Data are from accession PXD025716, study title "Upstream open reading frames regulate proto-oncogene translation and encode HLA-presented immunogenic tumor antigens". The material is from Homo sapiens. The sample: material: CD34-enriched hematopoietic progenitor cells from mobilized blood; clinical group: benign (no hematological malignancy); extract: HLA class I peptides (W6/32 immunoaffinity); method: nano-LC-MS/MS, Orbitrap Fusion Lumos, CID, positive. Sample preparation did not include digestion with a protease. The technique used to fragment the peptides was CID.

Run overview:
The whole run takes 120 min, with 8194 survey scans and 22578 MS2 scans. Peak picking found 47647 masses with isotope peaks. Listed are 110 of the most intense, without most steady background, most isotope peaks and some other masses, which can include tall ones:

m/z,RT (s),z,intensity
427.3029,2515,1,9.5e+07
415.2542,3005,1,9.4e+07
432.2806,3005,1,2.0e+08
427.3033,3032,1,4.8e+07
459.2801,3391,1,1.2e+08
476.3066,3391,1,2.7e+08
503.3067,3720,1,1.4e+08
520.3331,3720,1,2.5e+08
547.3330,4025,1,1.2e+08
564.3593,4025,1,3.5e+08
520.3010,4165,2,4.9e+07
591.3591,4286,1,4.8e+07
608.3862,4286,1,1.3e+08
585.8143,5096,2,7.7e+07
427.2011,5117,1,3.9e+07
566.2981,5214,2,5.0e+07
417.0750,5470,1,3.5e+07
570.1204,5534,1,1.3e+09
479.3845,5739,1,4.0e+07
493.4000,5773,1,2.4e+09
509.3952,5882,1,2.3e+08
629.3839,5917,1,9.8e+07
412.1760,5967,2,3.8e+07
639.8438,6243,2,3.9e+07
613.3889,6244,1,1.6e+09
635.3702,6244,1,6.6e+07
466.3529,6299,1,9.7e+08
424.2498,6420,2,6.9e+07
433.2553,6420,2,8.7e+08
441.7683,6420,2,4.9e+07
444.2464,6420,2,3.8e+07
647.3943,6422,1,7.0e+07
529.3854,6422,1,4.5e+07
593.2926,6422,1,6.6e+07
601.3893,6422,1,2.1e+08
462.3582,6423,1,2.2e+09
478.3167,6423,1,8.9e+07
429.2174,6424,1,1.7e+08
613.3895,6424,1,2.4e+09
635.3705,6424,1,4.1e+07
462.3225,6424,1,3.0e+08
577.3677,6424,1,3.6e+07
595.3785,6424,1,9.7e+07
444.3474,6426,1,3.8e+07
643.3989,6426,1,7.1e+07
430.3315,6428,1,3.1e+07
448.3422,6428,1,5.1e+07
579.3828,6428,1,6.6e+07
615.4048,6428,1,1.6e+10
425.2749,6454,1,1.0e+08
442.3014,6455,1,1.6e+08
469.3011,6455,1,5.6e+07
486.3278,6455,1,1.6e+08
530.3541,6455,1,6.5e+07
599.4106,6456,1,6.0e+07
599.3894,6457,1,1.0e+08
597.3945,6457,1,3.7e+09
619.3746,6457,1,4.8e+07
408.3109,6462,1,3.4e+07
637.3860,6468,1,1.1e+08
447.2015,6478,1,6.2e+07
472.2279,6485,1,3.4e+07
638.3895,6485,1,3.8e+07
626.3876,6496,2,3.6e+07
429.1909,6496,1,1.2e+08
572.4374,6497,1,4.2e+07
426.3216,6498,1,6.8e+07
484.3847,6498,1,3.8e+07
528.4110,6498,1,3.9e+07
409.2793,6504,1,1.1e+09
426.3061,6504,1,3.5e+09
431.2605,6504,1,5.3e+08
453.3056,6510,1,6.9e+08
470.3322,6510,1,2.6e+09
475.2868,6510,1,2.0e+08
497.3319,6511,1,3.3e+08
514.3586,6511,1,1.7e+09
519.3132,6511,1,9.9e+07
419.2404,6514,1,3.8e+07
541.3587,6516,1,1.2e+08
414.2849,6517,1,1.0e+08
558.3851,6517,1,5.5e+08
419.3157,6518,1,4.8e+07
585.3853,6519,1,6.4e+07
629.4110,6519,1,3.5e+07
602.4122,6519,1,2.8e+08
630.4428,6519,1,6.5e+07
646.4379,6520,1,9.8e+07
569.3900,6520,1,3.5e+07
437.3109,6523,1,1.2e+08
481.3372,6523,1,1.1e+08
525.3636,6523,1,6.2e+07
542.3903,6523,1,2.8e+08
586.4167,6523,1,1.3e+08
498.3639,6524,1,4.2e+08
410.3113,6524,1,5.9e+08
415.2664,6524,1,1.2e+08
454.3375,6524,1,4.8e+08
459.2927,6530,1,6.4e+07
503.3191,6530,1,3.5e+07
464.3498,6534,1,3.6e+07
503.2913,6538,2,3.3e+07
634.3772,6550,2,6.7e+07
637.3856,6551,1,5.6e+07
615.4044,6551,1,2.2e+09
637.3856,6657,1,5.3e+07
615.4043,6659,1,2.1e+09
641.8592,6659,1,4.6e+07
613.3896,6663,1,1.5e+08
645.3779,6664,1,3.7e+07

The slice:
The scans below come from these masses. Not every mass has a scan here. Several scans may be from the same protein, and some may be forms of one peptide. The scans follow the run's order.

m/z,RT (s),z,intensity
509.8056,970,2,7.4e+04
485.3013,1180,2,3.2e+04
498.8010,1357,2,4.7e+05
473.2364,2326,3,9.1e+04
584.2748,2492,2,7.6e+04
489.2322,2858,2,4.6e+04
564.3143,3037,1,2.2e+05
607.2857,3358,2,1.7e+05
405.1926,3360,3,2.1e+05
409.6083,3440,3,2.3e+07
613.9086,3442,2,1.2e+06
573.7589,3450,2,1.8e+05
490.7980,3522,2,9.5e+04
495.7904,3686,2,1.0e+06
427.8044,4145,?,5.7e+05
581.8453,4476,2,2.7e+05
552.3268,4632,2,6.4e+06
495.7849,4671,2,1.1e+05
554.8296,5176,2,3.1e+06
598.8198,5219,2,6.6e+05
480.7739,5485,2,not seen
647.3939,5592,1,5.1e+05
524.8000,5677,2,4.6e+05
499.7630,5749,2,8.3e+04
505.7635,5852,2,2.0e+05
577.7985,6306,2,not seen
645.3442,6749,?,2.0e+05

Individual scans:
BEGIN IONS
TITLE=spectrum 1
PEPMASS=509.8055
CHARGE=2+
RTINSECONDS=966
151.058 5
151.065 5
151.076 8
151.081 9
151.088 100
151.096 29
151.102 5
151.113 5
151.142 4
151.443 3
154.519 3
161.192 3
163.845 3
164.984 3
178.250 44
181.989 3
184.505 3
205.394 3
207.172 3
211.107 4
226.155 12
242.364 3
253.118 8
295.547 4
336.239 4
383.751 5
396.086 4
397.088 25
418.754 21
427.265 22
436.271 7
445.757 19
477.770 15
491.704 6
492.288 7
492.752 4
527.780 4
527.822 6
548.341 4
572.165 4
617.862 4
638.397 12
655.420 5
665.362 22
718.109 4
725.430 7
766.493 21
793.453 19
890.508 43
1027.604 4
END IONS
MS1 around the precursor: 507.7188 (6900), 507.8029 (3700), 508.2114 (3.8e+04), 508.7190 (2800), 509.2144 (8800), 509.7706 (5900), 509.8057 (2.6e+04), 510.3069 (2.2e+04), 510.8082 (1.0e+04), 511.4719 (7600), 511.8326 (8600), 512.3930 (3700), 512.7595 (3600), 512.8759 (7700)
Proposed peptide: KPKKGGGISF
Certainty: near certain
Alternative assignments: n/a
Peak annotations: b2 226.155, y2 253.118, b3-18 336.239, b8(2+) 383.751, b9-17(2+) 418.754, b9(2+) 427.265, y9(2+) 445.757, y7 665.362, b8 766.493, y8 793.453, y9 890.508

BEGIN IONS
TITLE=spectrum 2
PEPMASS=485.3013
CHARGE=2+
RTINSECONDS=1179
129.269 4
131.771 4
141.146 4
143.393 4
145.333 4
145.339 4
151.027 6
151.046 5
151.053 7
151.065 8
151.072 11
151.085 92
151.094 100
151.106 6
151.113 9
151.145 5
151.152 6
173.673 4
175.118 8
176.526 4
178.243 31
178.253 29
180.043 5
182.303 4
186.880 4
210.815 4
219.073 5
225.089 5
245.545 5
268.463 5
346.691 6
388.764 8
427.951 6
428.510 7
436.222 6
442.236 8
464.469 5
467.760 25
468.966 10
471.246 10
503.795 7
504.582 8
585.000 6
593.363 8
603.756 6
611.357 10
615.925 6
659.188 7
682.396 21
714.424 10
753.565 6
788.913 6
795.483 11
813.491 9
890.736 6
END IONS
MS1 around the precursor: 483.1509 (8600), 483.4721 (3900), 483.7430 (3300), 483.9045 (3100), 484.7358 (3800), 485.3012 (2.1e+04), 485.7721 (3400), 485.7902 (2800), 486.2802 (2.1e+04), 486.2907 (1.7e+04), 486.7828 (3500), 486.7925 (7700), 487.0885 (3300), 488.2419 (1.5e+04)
Proposed peptide: RVGQAVALR
Certainty: very likely
Alternative assignments: n/a
Peak annotations: y1 175.118, b6 611.357, b7 682.396, y7 714.424, b8 795.483, y8 813.491

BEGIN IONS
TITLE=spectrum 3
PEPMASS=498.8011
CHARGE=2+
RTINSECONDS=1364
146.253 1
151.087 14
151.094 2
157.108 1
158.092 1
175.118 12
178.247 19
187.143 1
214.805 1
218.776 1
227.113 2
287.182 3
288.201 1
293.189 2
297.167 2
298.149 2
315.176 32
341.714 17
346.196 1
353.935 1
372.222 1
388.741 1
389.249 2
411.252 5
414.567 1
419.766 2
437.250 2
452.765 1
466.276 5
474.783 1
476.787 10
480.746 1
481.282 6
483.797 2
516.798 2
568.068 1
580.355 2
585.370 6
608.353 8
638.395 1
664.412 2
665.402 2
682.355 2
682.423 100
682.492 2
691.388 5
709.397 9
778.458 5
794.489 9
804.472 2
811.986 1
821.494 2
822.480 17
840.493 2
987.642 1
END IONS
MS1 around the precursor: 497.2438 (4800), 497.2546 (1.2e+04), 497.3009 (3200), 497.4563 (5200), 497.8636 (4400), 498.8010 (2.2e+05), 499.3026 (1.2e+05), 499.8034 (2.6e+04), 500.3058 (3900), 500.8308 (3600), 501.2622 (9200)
Proposed peptide: ASRPPVTLR
Certainty: near certain
Alternative assignments: n/a
Peak annotations: y1-18 157.108, y1-17 158.092, y1 175.118, a3 287.182, y2 288.201, y5(2+) 293.189, b3-18 297.167, b3-17 298.149, b3 315.176, y6(2+) 341.714, b7-18(2+) 346.196, y3-17 372.222, y3 389.249, y7-17(2+) 411.252, y7(2+) 419.766, a6 580.355, y5 585.370, b6 608.353, y6-18 664.412, y6-17 665.402, y6 682.423, b7-18 691.388, b7 709.397, a8 794.489, b8-18 804.472, y7-17 821.494, b8 822.480

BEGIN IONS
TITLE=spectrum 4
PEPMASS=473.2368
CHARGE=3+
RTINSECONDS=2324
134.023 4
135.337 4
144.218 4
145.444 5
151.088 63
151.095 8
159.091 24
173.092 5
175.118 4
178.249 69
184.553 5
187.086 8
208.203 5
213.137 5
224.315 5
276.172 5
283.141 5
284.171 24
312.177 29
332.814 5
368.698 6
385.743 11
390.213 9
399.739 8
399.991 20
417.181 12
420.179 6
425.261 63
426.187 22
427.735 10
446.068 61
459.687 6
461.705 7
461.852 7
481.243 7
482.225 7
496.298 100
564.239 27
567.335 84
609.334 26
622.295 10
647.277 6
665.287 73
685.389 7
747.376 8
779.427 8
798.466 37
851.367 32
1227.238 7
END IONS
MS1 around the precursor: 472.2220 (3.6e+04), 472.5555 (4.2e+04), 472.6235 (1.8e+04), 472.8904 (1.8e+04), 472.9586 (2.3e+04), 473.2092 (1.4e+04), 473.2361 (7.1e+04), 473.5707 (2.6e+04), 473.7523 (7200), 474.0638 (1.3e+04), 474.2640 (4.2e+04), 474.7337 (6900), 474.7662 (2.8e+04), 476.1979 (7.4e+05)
Proposed peptide: RYEDTWAALHR
Certainty: near certain
Alternative assignments: n/a
Peak annotations: imm W 159.091, y1 175.118, y3(2+) 213.137, y5(2+) 284.171, y2 312.177, y6-17(2+) 368.698, b6-18(2+) 417.181, y3 425.261, b6(2+) 426.187, y7(2+) 427.735, b7(2+) 461.705, y4 496.298, b4 564.239, y5 567.335, b10(2+) 622.295, b5-18 647.277, b5 665.287, b6 851.367

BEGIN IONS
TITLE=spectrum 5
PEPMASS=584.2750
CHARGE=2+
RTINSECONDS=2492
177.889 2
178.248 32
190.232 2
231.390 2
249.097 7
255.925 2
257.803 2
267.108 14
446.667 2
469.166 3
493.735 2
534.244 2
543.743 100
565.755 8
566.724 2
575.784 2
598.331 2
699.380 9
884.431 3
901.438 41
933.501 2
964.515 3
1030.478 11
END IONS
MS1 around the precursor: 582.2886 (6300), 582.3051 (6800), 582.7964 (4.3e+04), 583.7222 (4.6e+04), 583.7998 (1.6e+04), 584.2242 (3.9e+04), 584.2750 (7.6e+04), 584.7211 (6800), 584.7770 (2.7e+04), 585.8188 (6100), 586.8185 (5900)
Proposed peptide: HESDTLRFY
Certainty: near certain
Alternative assignments: n/a
Peak annotations: b2-18 249.097, b2 267.108, b4 469.166, b8(2+) 493.735, y4 598.331, y5 699.380, y7 901.438, y8 1030.478

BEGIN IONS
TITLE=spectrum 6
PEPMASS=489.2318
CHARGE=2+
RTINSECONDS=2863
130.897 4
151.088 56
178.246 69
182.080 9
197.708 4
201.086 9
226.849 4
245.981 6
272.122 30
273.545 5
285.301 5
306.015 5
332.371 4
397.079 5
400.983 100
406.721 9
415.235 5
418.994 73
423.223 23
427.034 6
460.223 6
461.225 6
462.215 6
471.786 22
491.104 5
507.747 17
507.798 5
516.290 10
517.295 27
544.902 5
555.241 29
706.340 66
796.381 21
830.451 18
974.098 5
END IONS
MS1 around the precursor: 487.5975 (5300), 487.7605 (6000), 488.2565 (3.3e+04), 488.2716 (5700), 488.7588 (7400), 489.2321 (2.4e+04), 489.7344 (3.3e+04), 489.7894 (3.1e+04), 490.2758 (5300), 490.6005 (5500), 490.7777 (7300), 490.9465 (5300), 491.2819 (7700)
Proposed peptide: AEAPGEQLY
Certainty: near certain
Alternative assignments: n/a
Peak annotations: y1 182.080, b2 201.086, b3 272.122, y3 423.223, b6 555.241, y6 706.340, b8 796.381

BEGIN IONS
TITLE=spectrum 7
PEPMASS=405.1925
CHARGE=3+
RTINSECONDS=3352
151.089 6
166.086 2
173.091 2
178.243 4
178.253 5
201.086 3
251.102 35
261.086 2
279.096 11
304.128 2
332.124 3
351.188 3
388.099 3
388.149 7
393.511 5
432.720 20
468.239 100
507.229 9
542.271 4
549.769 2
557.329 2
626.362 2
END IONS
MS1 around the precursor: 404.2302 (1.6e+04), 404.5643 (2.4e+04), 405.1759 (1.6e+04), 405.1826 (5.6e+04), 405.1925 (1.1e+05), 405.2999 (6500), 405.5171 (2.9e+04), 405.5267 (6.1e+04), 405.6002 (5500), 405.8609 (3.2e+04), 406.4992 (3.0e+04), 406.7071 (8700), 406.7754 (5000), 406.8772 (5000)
Proposed peptide: DYAYLREHF
Certainty: near certain
Alternative assignments: n/a
Peak annotations: y1 166.086, a2 251.102, b2-18 261.086, b2 279.096, b3-18 332.124, y5(2+) 351.188, y6(2+) 432.720, y7(2+) 468.239, y8(2+) 549.769

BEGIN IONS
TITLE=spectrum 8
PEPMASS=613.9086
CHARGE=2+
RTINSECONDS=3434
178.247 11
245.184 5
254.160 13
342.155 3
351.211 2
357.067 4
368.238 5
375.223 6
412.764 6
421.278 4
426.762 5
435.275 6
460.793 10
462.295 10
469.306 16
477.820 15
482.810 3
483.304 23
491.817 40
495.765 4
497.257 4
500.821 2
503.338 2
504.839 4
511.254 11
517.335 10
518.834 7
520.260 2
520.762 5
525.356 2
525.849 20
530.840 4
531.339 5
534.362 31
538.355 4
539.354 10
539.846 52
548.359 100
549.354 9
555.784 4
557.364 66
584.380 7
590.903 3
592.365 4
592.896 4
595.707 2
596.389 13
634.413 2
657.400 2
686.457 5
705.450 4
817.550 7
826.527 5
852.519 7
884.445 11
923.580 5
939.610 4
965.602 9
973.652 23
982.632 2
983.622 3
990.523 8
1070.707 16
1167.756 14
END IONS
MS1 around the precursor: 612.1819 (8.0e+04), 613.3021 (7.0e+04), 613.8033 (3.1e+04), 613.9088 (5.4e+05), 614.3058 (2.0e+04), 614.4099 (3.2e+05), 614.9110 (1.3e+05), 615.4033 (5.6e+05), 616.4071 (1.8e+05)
Proposed peptide: RPRKAFLLLL
Certainty: near certain
Alternative assignments: n/a
Peak annotations: y2 245.184, b2 254.160, b7-17(2+) 426.762, b7(2+) 435.275, b8-18(2+) 482.810, b8-17(2+) 483.304, b8(2+) 491.817, b4 538.355, b9-18(2+) 539.354, b9-17(2+) 539.846, b9(2+) 548.359, b5-17 592.365, y7 817.550, b7-17 852.519, b8-17 965.602, y8 973.652, b8 982.632, y9 1070.707

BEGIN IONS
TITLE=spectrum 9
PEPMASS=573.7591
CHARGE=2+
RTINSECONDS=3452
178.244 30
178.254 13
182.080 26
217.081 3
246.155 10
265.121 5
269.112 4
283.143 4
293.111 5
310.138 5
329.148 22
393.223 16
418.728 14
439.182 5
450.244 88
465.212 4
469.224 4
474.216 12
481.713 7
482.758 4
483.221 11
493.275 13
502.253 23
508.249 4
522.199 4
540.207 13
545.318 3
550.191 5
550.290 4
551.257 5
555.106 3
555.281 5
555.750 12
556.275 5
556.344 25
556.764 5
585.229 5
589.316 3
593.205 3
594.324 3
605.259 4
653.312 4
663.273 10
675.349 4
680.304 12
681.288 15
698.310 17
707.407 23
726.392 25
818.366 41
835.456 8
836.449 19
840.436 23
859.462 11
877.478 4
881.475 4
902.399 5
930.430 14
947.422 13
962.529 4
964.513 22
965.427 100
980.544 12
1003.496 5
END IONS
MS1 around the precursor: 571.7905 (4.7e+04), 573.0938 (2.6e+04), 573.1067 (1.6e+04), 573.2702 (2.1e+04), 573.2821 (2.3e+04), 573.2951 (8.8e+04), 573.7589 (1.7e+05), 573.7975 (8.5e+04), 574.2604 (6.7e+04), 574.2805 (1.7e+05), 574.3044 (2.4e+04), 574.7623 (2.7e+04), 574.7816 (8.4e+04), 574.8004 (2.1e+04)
Proposed peptide: SELSHYTFY
Certainty: very likely
Alternative assignments: n/a
Peak annotations: y1 182.080, b2 217.081, y2 329.148, b8-18(2+) 474.216, b8(2+) 483.221, b7 818.366, y7 930.430, b8-18 947.422, b8 965.427
Another precursor seems to contribute: GSYNYLGFAR, charge 2, m/z 574.28; its peaks: y2 246.155, y3 393.223, y4 450.244, b5 585.229, b6 698.310, y6 726.392, y7 840.436, b8 902.399, y8 1003.496

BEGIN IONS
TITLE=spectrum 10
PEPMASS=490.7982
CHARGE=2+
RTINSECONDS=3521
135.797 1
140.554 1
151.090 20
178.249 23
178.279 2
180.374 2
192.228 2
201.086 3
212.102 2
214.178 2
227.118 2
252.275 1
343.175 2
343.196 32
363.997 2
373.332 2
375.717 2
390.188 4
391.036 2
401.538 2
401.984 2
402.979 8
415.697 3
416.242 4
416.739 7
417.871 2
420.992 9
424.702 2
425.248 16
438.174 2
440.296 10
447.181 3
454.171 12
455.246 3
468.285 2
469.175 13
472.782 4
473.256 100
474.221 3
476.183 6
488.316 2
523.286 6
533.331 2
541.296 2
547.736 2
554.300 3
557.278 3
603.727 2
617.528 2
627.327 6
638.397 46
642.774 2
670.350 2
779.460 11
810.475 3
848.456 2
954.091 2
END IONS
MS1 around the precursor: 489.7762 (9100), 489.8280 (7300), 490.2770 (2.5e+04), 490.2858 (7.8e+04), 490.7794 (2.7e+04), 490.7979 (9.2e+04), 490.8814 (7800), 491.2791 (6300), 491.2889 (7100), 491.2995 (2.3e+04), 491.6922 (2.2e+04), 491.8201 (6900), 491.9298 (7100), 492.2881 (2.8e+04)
Proposed peptide: AVRLPTPNL
Certainty: very likely
Alternative assignments: n/a
Peak annotations: y3 343.196, b8-18(2+) 416.242, b8-17(2+) 416.739, b8(2+) 425.248, b4 440.296, y5-18 523.286, y5 541.296, b6 638.397, y7 810.475

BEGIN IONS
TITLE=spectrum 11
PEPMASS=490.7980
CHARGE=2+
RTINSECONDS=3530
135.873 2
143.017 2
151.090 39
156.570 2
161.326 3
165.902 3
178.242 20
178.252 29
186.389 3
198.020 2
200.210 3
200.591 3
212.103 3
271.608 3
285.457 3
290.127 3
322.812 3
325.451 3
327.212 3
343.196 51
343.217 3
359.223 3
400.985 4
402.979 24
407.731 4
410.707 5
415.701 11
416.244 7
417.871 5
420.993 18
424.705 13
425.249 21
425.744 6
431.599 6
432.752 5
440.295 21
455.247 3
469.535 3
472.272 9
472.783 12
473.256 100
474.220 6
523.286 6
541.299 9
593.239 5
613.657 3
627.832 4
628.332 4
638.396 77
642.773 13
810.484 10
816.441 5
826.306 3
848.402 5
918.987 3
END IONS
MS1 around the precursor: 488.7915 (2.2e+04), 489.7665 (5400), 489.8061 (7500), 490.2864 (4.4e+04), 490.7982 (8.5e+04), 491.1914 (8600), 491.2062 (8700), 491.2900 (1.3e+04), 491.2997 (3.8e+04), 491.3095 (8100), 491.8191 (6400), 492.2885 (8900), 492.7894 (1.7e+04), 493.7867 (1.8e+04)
Same precursor as scan 10 and at about the same time. The peaks in common include scan 10's b4, b6, b8(2+), y3, y5 and y7.
Proposed peptide: AVRLPTPNL
Certainty: near certain
Alternative assignments: n/a
Peak annotations: b3 327.212, y3 343.196, b7-18(2+) 359.223, b8-18(2+) 416.244, b8(2+) 425.249, b4 440.295, y5-18 523.286, y5 541.299, b6 638.396, y7 810.484

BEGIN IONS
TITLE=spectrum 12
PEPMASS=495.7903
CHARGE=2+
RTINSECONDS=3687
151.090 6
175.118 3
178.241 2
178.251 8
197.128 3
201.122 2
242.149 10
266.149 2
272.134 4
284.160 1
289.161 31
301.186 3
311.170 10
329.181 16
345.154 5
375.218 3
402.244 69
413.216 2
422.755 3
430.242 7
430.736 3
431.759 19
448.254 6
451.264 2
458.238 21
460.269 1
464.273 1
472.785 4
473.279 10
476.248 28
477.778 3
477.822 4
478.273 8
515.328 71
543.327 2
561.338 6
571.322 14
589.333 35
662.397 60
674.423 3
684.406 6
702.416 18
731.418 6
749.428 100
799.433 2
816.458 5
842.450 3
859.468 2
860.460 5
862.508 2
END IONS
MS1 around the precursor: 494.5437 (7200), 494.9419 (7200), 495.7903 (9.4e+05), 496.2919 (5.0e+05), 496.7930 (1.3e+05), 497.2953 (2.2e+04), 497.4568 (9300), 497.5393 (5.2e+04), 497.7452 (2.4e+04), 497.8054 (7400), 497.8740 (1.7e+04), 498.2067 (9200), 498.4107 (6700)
Proposed peptide: AGISFIINR
Certainty: near certain
Alternative assignments: n/a
Peak annotations: y1 175.118, internal IS 201.122, b3 242.149, y2-17 272.134, y2 289.161, a4 301.186, b4-18 311.170, b4 329.181, y6(2+) 375.218, y3 402.244, y7-18(2+) 422.755, y7(2+) 431.759, a5 448.254, y8-18(2+) 451.264, b5-18 458.238, y8(2+) 460.269, b5 476.248, y4 515.328, a6 561.338, b6-18 571.322, b6 589.333, y5 662.397, a7 674.423, b7-18 684.406, b7 702.416, y6-18 731.418, y6 749.428, b8-17 799.433, b8 816.458, y7 862.508

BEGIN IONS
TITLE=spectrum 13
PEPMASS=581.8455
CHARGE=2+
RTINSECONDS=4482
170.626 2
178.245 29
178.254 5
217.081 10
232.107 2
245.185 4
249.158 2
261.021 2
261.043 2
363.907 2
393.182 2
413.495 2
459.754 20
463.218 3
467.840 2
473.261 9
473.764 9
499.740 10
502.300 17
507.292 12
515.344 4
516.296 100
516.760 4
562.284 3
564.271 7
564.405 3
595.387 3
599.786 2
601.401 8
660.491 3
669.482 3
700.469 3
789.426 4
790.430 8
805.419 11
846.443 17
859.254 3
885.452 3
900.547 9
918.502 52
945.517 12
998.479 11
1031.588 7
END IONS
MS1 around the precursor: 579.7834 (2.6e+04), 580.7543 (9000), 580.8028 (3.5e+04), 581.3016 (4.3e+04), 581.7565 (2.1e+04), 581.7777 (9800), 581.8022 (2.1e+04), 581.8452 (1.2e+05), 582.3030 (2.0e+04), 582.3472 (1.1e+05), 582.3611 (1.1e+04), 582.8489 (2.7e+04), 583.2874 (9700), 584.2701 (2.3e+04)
Proposed peptide: VYAEVSRLLL
Certainty: near certain
Alternative assignments: n/a
Peak annotations: y2 245.185, b8(2+) 459.754, b4 463.218, b9-18(2+) 507.292, b9(2+) 516.296, b5 562.284, y5 601.401, y6 700.469, b7 805.419, y8 900.547, b8 918.502, b9 1031.588

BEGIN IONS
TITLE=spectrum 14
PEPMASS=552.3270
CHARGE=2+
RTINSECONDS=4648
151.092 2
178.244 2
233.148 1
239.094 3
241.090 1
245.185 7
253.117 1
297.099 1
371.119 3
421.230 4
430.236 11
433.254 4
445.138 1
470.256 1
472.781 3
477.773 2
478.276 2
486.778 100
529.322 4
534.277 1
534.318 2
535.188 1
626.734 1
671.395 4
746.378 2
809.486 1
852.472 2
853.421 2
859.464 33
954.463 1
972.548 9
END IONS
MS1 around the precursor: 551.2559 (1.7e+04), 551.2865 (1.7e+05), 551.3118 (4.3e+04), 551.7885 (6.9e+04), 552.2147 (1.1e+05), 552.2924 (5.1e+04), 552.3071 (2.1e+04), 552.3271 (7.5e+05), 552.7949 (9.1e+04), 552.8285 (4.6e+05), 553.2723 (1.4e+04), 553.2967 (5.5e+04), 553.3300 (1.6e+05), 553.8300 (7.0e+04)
Proposed peptide: RYLPDTLLL
Certainty: near certain
Alternative assignments: n/a
Peak annotations: y2 245.185, b7-18(2+) 421.230, b7(2+) 430.236, b3 433.254, b8-18(2+) 477.773, b8-18(2+) 13C 478.276, b8(2+) 486.778, y6 671.395, b6 746.378, b7 859.464, b8 972.548

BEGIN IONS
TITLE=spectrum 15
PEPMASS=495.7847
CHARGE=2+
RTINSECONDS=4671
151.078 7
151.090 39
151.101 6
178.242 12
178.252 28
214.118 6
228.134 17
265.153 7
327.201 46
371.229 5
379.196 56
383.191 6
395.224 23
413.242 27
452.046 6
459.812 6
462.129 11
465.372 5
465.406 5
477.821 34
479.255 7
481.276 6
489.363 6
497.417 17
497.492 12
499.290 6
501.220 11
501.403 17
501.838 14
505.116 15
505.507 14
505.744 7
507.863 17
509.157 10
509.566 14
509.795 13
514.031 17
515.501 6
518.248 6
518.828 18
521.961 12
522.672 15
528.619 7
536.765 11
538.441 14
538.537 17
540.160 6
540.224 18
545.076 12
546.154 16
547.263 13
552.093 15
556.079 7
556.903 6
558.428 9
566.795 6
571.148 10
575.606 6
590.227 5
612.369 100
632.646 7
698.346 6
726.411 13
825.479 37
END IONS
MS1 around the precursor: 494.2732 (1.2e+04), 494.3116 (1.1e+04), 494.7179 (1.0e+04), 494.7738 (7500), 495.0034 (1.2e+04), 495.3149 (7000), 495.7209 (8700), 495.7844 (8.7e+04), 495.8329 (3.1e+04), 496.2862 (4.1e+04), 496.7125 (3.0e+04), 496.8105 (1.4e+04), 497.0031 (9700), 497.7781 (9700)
Proposed peptide: VQTAVINVF
Certainty: near certain
Alternative assignments: n/a
Peak annotations: b2 228.134, y2 265.153, internal VIN 327.201, y3 379.196, b4-17 383.191, b5-18 481.276, b5 499.290, b6 612.369, b7 726.411, b8 825.479

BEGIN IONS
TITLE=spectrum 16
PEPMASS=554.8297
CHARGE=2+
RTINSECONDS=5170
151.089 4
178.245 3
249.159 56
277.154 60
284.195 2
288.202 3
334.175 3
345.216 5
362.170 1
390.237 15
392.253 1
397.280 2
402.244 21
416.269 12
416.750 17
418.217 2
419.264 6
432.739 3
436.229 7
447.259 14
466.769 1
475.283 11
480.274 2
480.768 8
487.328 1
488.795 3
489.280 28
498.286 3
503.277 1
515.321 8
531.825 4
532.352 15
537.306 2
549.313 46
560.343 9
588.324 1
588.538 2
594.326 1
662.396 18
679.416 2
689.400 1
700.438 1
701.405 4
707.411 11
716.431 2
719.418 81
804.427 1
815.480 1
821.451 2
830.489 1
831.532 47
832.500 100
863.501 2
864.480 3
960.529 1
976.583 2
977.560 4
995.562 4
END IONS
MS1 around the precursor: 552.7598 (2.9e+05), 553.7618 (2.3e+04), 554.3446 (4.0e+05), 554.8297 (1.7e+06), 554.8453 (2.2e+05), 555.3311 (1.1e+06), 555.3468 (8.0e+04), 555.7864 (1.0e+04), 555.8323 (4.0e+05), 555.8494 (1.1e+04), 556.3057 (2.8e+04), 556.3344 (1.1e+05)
Proposed peptide: LYLGLFNRL
Certainty: near certain
Alternative assignments: n/a
Peak annotations: a2 249.159, b2 277.154, internal LGL 284.195, y2 288.202, internal YLG 334.175, b3 390.237, y3 402.244, y7(2+) 416.750, internal FNR 418.217, a4 419.264, b4 447.259, b8-18(2+) 480.274, b8-17(2+) 480.768, b8(2+) 489.280, y8(2+) 498.286, y4 549.313, b5 560.343, y5 662.396, a6 679.416, b6-18 689.400, b6 707.411, y6 719.418, b7-17 804.427, y7-17 815.480, b7 821.451, y7 832.500, b8-17 960.529, b8 977.560, y8 995.562
Another precursor seems to contribute: LYPKTLFLL, charge 2, m/z 554.34; its peaks: y3 392.253, b6 716.431, y7 831.532, b7 863.501, b8 976.583

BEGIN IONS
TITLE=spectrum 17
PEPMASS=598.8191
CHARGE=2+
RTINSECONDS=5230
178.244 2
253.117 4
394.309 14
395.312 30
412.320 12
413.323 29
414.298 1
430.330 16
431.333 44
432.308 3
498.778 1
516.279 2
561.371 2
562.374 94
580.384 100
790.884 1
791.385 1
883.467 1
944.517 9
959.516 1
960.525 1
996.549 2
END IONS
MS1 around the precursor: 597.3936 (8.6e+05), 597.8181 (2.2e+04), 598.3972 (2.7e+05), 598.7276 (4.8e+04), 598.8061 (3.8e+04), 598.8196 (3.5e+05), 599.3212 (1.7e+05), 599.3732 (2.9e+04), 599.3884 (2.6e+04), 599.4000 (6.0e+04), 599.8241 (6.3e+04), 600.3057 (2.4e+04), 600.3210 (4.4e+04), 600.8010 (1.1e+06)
Proposed peptide: AEIDFRLVSF
Certainty: very likely
Alternative assignments: n/a
Peak annotations: y2 253.117, y8(2+) 498.778, b9(2+) 516.279, y7 883.467, b8 944.517, y8 996.549

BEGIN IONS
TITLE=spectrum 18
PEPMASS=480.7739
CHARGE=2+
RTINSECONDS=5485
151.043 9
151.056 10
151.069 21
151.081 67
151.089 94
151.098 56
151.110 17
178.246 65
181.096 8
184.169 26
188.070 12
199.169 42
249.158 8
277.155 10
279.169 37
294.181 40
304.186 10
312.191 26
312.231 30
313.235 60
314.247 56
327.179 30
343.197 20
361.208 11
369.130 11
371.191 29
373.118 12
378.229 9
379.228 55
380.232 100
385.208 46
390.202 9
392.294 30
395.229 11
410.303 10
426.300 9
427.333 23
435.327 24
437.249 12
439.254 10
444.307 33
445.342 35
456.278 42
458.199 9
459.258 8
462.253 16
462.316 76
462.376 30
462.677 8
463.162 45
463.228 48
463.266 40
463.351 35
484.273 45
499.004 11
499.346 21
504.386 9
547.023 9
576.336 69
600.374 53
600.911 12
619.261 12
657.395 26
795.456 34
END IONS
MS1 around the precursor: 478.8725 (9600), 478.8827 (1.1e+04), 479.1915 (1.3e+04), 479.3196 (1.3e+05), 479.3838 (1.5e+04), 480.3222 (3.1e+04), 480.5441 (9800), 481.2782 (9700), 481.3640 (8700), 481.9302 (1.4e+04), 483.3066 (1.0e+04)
Proposed peptide: AEAIVPTLF
Certainty: very likely
Alternative assignments: n/a
Peak annotations: y2 279.169, b4 385.208, a5 456.278, y4-18 459.258, b5 484.273, y5 576.336, b8 795.456

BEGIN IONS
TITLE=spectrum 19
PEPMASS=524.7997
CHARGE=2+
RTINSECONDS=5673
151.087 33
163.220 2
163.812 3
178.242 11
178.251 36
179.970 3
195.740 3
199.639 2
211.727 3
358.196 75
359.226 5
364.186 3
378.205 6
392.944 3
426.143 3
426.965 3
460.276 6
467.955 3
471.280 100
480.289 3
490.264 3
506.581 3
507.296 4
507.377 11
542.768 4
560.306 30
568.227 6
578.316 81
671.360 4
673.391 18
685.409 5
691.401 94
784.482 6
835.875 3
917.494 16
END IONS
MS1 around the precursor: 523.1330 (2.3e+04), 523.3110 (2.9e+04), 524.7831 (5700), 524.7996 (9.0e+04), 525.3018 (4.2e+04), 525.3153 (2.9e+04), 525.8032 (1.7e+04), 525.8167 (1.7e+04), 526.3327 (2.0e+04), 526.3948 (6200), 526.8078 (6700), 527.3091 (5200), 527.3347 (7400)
Proposed peptide: TYVTILPEL
Certainty: near certain
Alternative assignments: n/a
Peak annotations: y3 358.196, b3 364.186, y4 471.280, b5-18 560.306, b5 578.316, b6-18 673.391, y6 685.409, b6 691.401, y7 784.482, b8 917.494

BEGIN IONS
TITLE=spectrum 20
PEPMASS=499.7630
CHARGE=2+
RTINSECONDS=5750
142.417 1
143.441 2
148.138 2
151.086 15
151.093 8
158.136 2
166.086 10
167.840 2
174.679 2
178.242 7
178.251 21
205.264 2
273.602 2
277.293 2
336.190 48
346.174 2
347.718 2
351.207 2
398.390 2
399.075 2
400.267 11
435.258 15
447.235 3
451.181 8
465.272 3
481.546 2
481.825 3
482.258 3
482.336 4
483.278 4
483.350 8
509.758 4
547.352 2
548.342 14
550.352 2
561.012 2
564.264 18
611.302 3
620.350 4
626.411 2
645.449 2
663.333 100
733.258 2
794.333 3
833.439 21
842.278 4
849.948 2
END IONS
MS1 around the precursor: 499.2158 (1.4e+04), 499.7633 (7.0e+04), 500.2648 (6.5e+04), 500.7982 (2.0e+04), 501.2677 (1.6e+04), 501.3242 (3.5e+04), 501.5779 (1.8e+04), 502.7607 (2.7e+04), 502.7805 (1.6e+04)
Proposed peptide: SEAYLVGLF
Certainty: near certain
Alternative assignments: n/a
Peak annotations: y1 166.086, y3 336.190, y4 435.258, b4 451.181, y5 548.342, b5 564.264, b6 663.333, b8 833.439

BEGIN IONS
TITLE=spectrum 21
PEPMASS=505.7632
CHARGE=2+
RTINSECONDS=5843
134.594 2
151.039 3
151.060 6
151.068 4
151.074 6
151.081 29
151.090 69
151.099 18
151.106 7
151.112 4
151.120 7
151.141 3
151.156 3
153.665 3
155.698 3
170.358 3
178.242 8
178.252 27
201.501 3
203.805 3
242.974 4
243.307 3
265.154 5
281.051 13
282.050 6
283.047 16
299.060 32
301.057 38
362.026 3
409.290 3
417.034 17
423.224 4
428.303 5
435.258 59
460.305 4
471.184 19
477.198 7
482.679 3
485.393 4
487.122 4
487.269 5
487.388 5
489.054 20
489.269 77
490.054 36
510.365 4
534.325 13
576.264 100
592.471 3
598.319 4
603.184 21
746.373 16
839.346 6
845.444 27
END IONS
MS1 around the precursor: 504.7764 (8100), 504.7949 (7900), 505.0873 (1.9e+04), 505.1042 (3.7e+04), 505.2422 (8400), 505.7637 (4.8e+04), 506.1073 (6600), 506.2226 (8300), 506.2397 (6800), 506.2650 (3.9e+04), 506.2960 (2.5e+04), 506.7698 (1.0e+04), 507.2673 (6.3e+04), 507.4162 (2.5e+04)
Proposed peptide: AEEFVGLVF
Certainty: near certain
Alternative assignments: n/a
Peak annotations: y2 265.154, y4 435.258, b4 477.198, y5 534.325, b5 576.264, b7 746.373, b8 845.444

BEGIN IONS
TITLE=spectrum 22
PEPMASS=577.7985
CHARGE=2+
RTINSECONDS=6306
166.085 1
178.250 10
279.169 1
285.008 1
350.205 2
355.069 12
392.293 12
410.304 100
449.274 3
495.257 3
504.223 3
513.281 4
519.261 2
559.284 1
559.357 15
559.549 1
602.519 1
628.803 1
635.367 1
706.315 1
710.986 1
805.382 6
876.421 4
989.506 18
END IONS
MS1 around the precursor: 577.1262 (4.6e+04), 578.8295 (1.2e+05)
Proposed peptide: LYNWEVAIF
Certainty: near certain
Alternative assignments: n/a
Peak annotations: y1 166.085, y2 279.169, y3 350.205, y4 449.274, b5 706.315, b6 805.382, b7 876.421, b8 989.506

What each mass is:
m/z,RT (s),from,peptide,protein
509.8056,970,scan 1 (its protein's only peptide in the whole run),KPKKGGGISF,DRG2 (rests on one peptide)
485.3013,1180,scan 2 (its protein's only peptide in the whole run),RVGQAVALR,CTBP1 (rests on one peptide)
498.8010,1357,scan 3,ASRPPVTLR,PCBP2 (or a close relative)
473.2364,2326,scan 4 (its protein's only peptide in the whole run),RYEDTWAALHR,DTNBP1 (rests on one peptide)
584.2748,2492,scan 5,HESDTLRFY,DDX60L
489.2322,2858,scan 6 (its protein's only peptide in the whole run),AEAPGEQLY,C19orf25 (rests on one peptide)
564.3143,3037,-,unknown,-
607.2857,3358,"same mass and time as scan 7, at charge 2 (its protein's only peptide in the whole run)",DYAYLREHF,ZNF598 (rests on one peptide)
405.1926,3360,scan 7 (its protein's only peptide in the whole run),DYAYLREHF,ZNF598 (rests on one peptide)
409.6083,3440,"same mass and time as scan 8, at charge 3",RPRKAFLLLL,PDIA4
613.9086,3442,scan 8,RPRKAFLLLL,PDIA4
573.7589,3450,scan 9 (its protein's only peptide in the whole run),SELSHYTFY,PAQR8 (rests on one peptide)
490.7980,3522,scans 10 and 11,AVRLPTPNL,MPL
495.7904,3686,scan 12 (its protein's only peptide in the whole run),AGISFIINR,GTF2IRD2 (or a close relative) (rests on one peptide)
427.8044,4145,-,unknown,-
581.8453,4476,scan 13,VYAEVSRLLL,TTL
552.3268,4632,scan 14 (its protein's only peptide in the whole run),RYLPDTLLL,COMT (rests on one peptide)
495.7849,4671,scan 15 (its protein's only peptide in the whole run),VQTAVINVF,PRR5L (rests on one peptide)
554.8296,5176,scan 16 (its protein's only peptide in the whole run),LYLGLFNRL,SMARCAD1 (rests on one peptide)
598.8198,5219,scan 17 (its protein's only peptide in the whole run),AEIDFRLVSF,HTT (rests on one peptide)
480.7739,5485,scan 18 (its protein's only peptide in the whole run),AEAIVPTLF,CLASP2 (rests on one peptide)
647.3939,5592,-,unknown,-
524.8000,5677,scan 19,TYVTILPEL,XRN1
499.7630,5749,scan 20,SEAYLVGLF,H3-3A (or a close relative)
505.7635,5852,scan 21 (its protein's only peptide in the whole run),AEEFVGLVF,RSBN1L (rests on one peptide)
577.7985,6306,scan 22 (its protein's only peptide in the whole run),LYNWEVAIF,CDC34 (or a close relative) (rests on one peptide)
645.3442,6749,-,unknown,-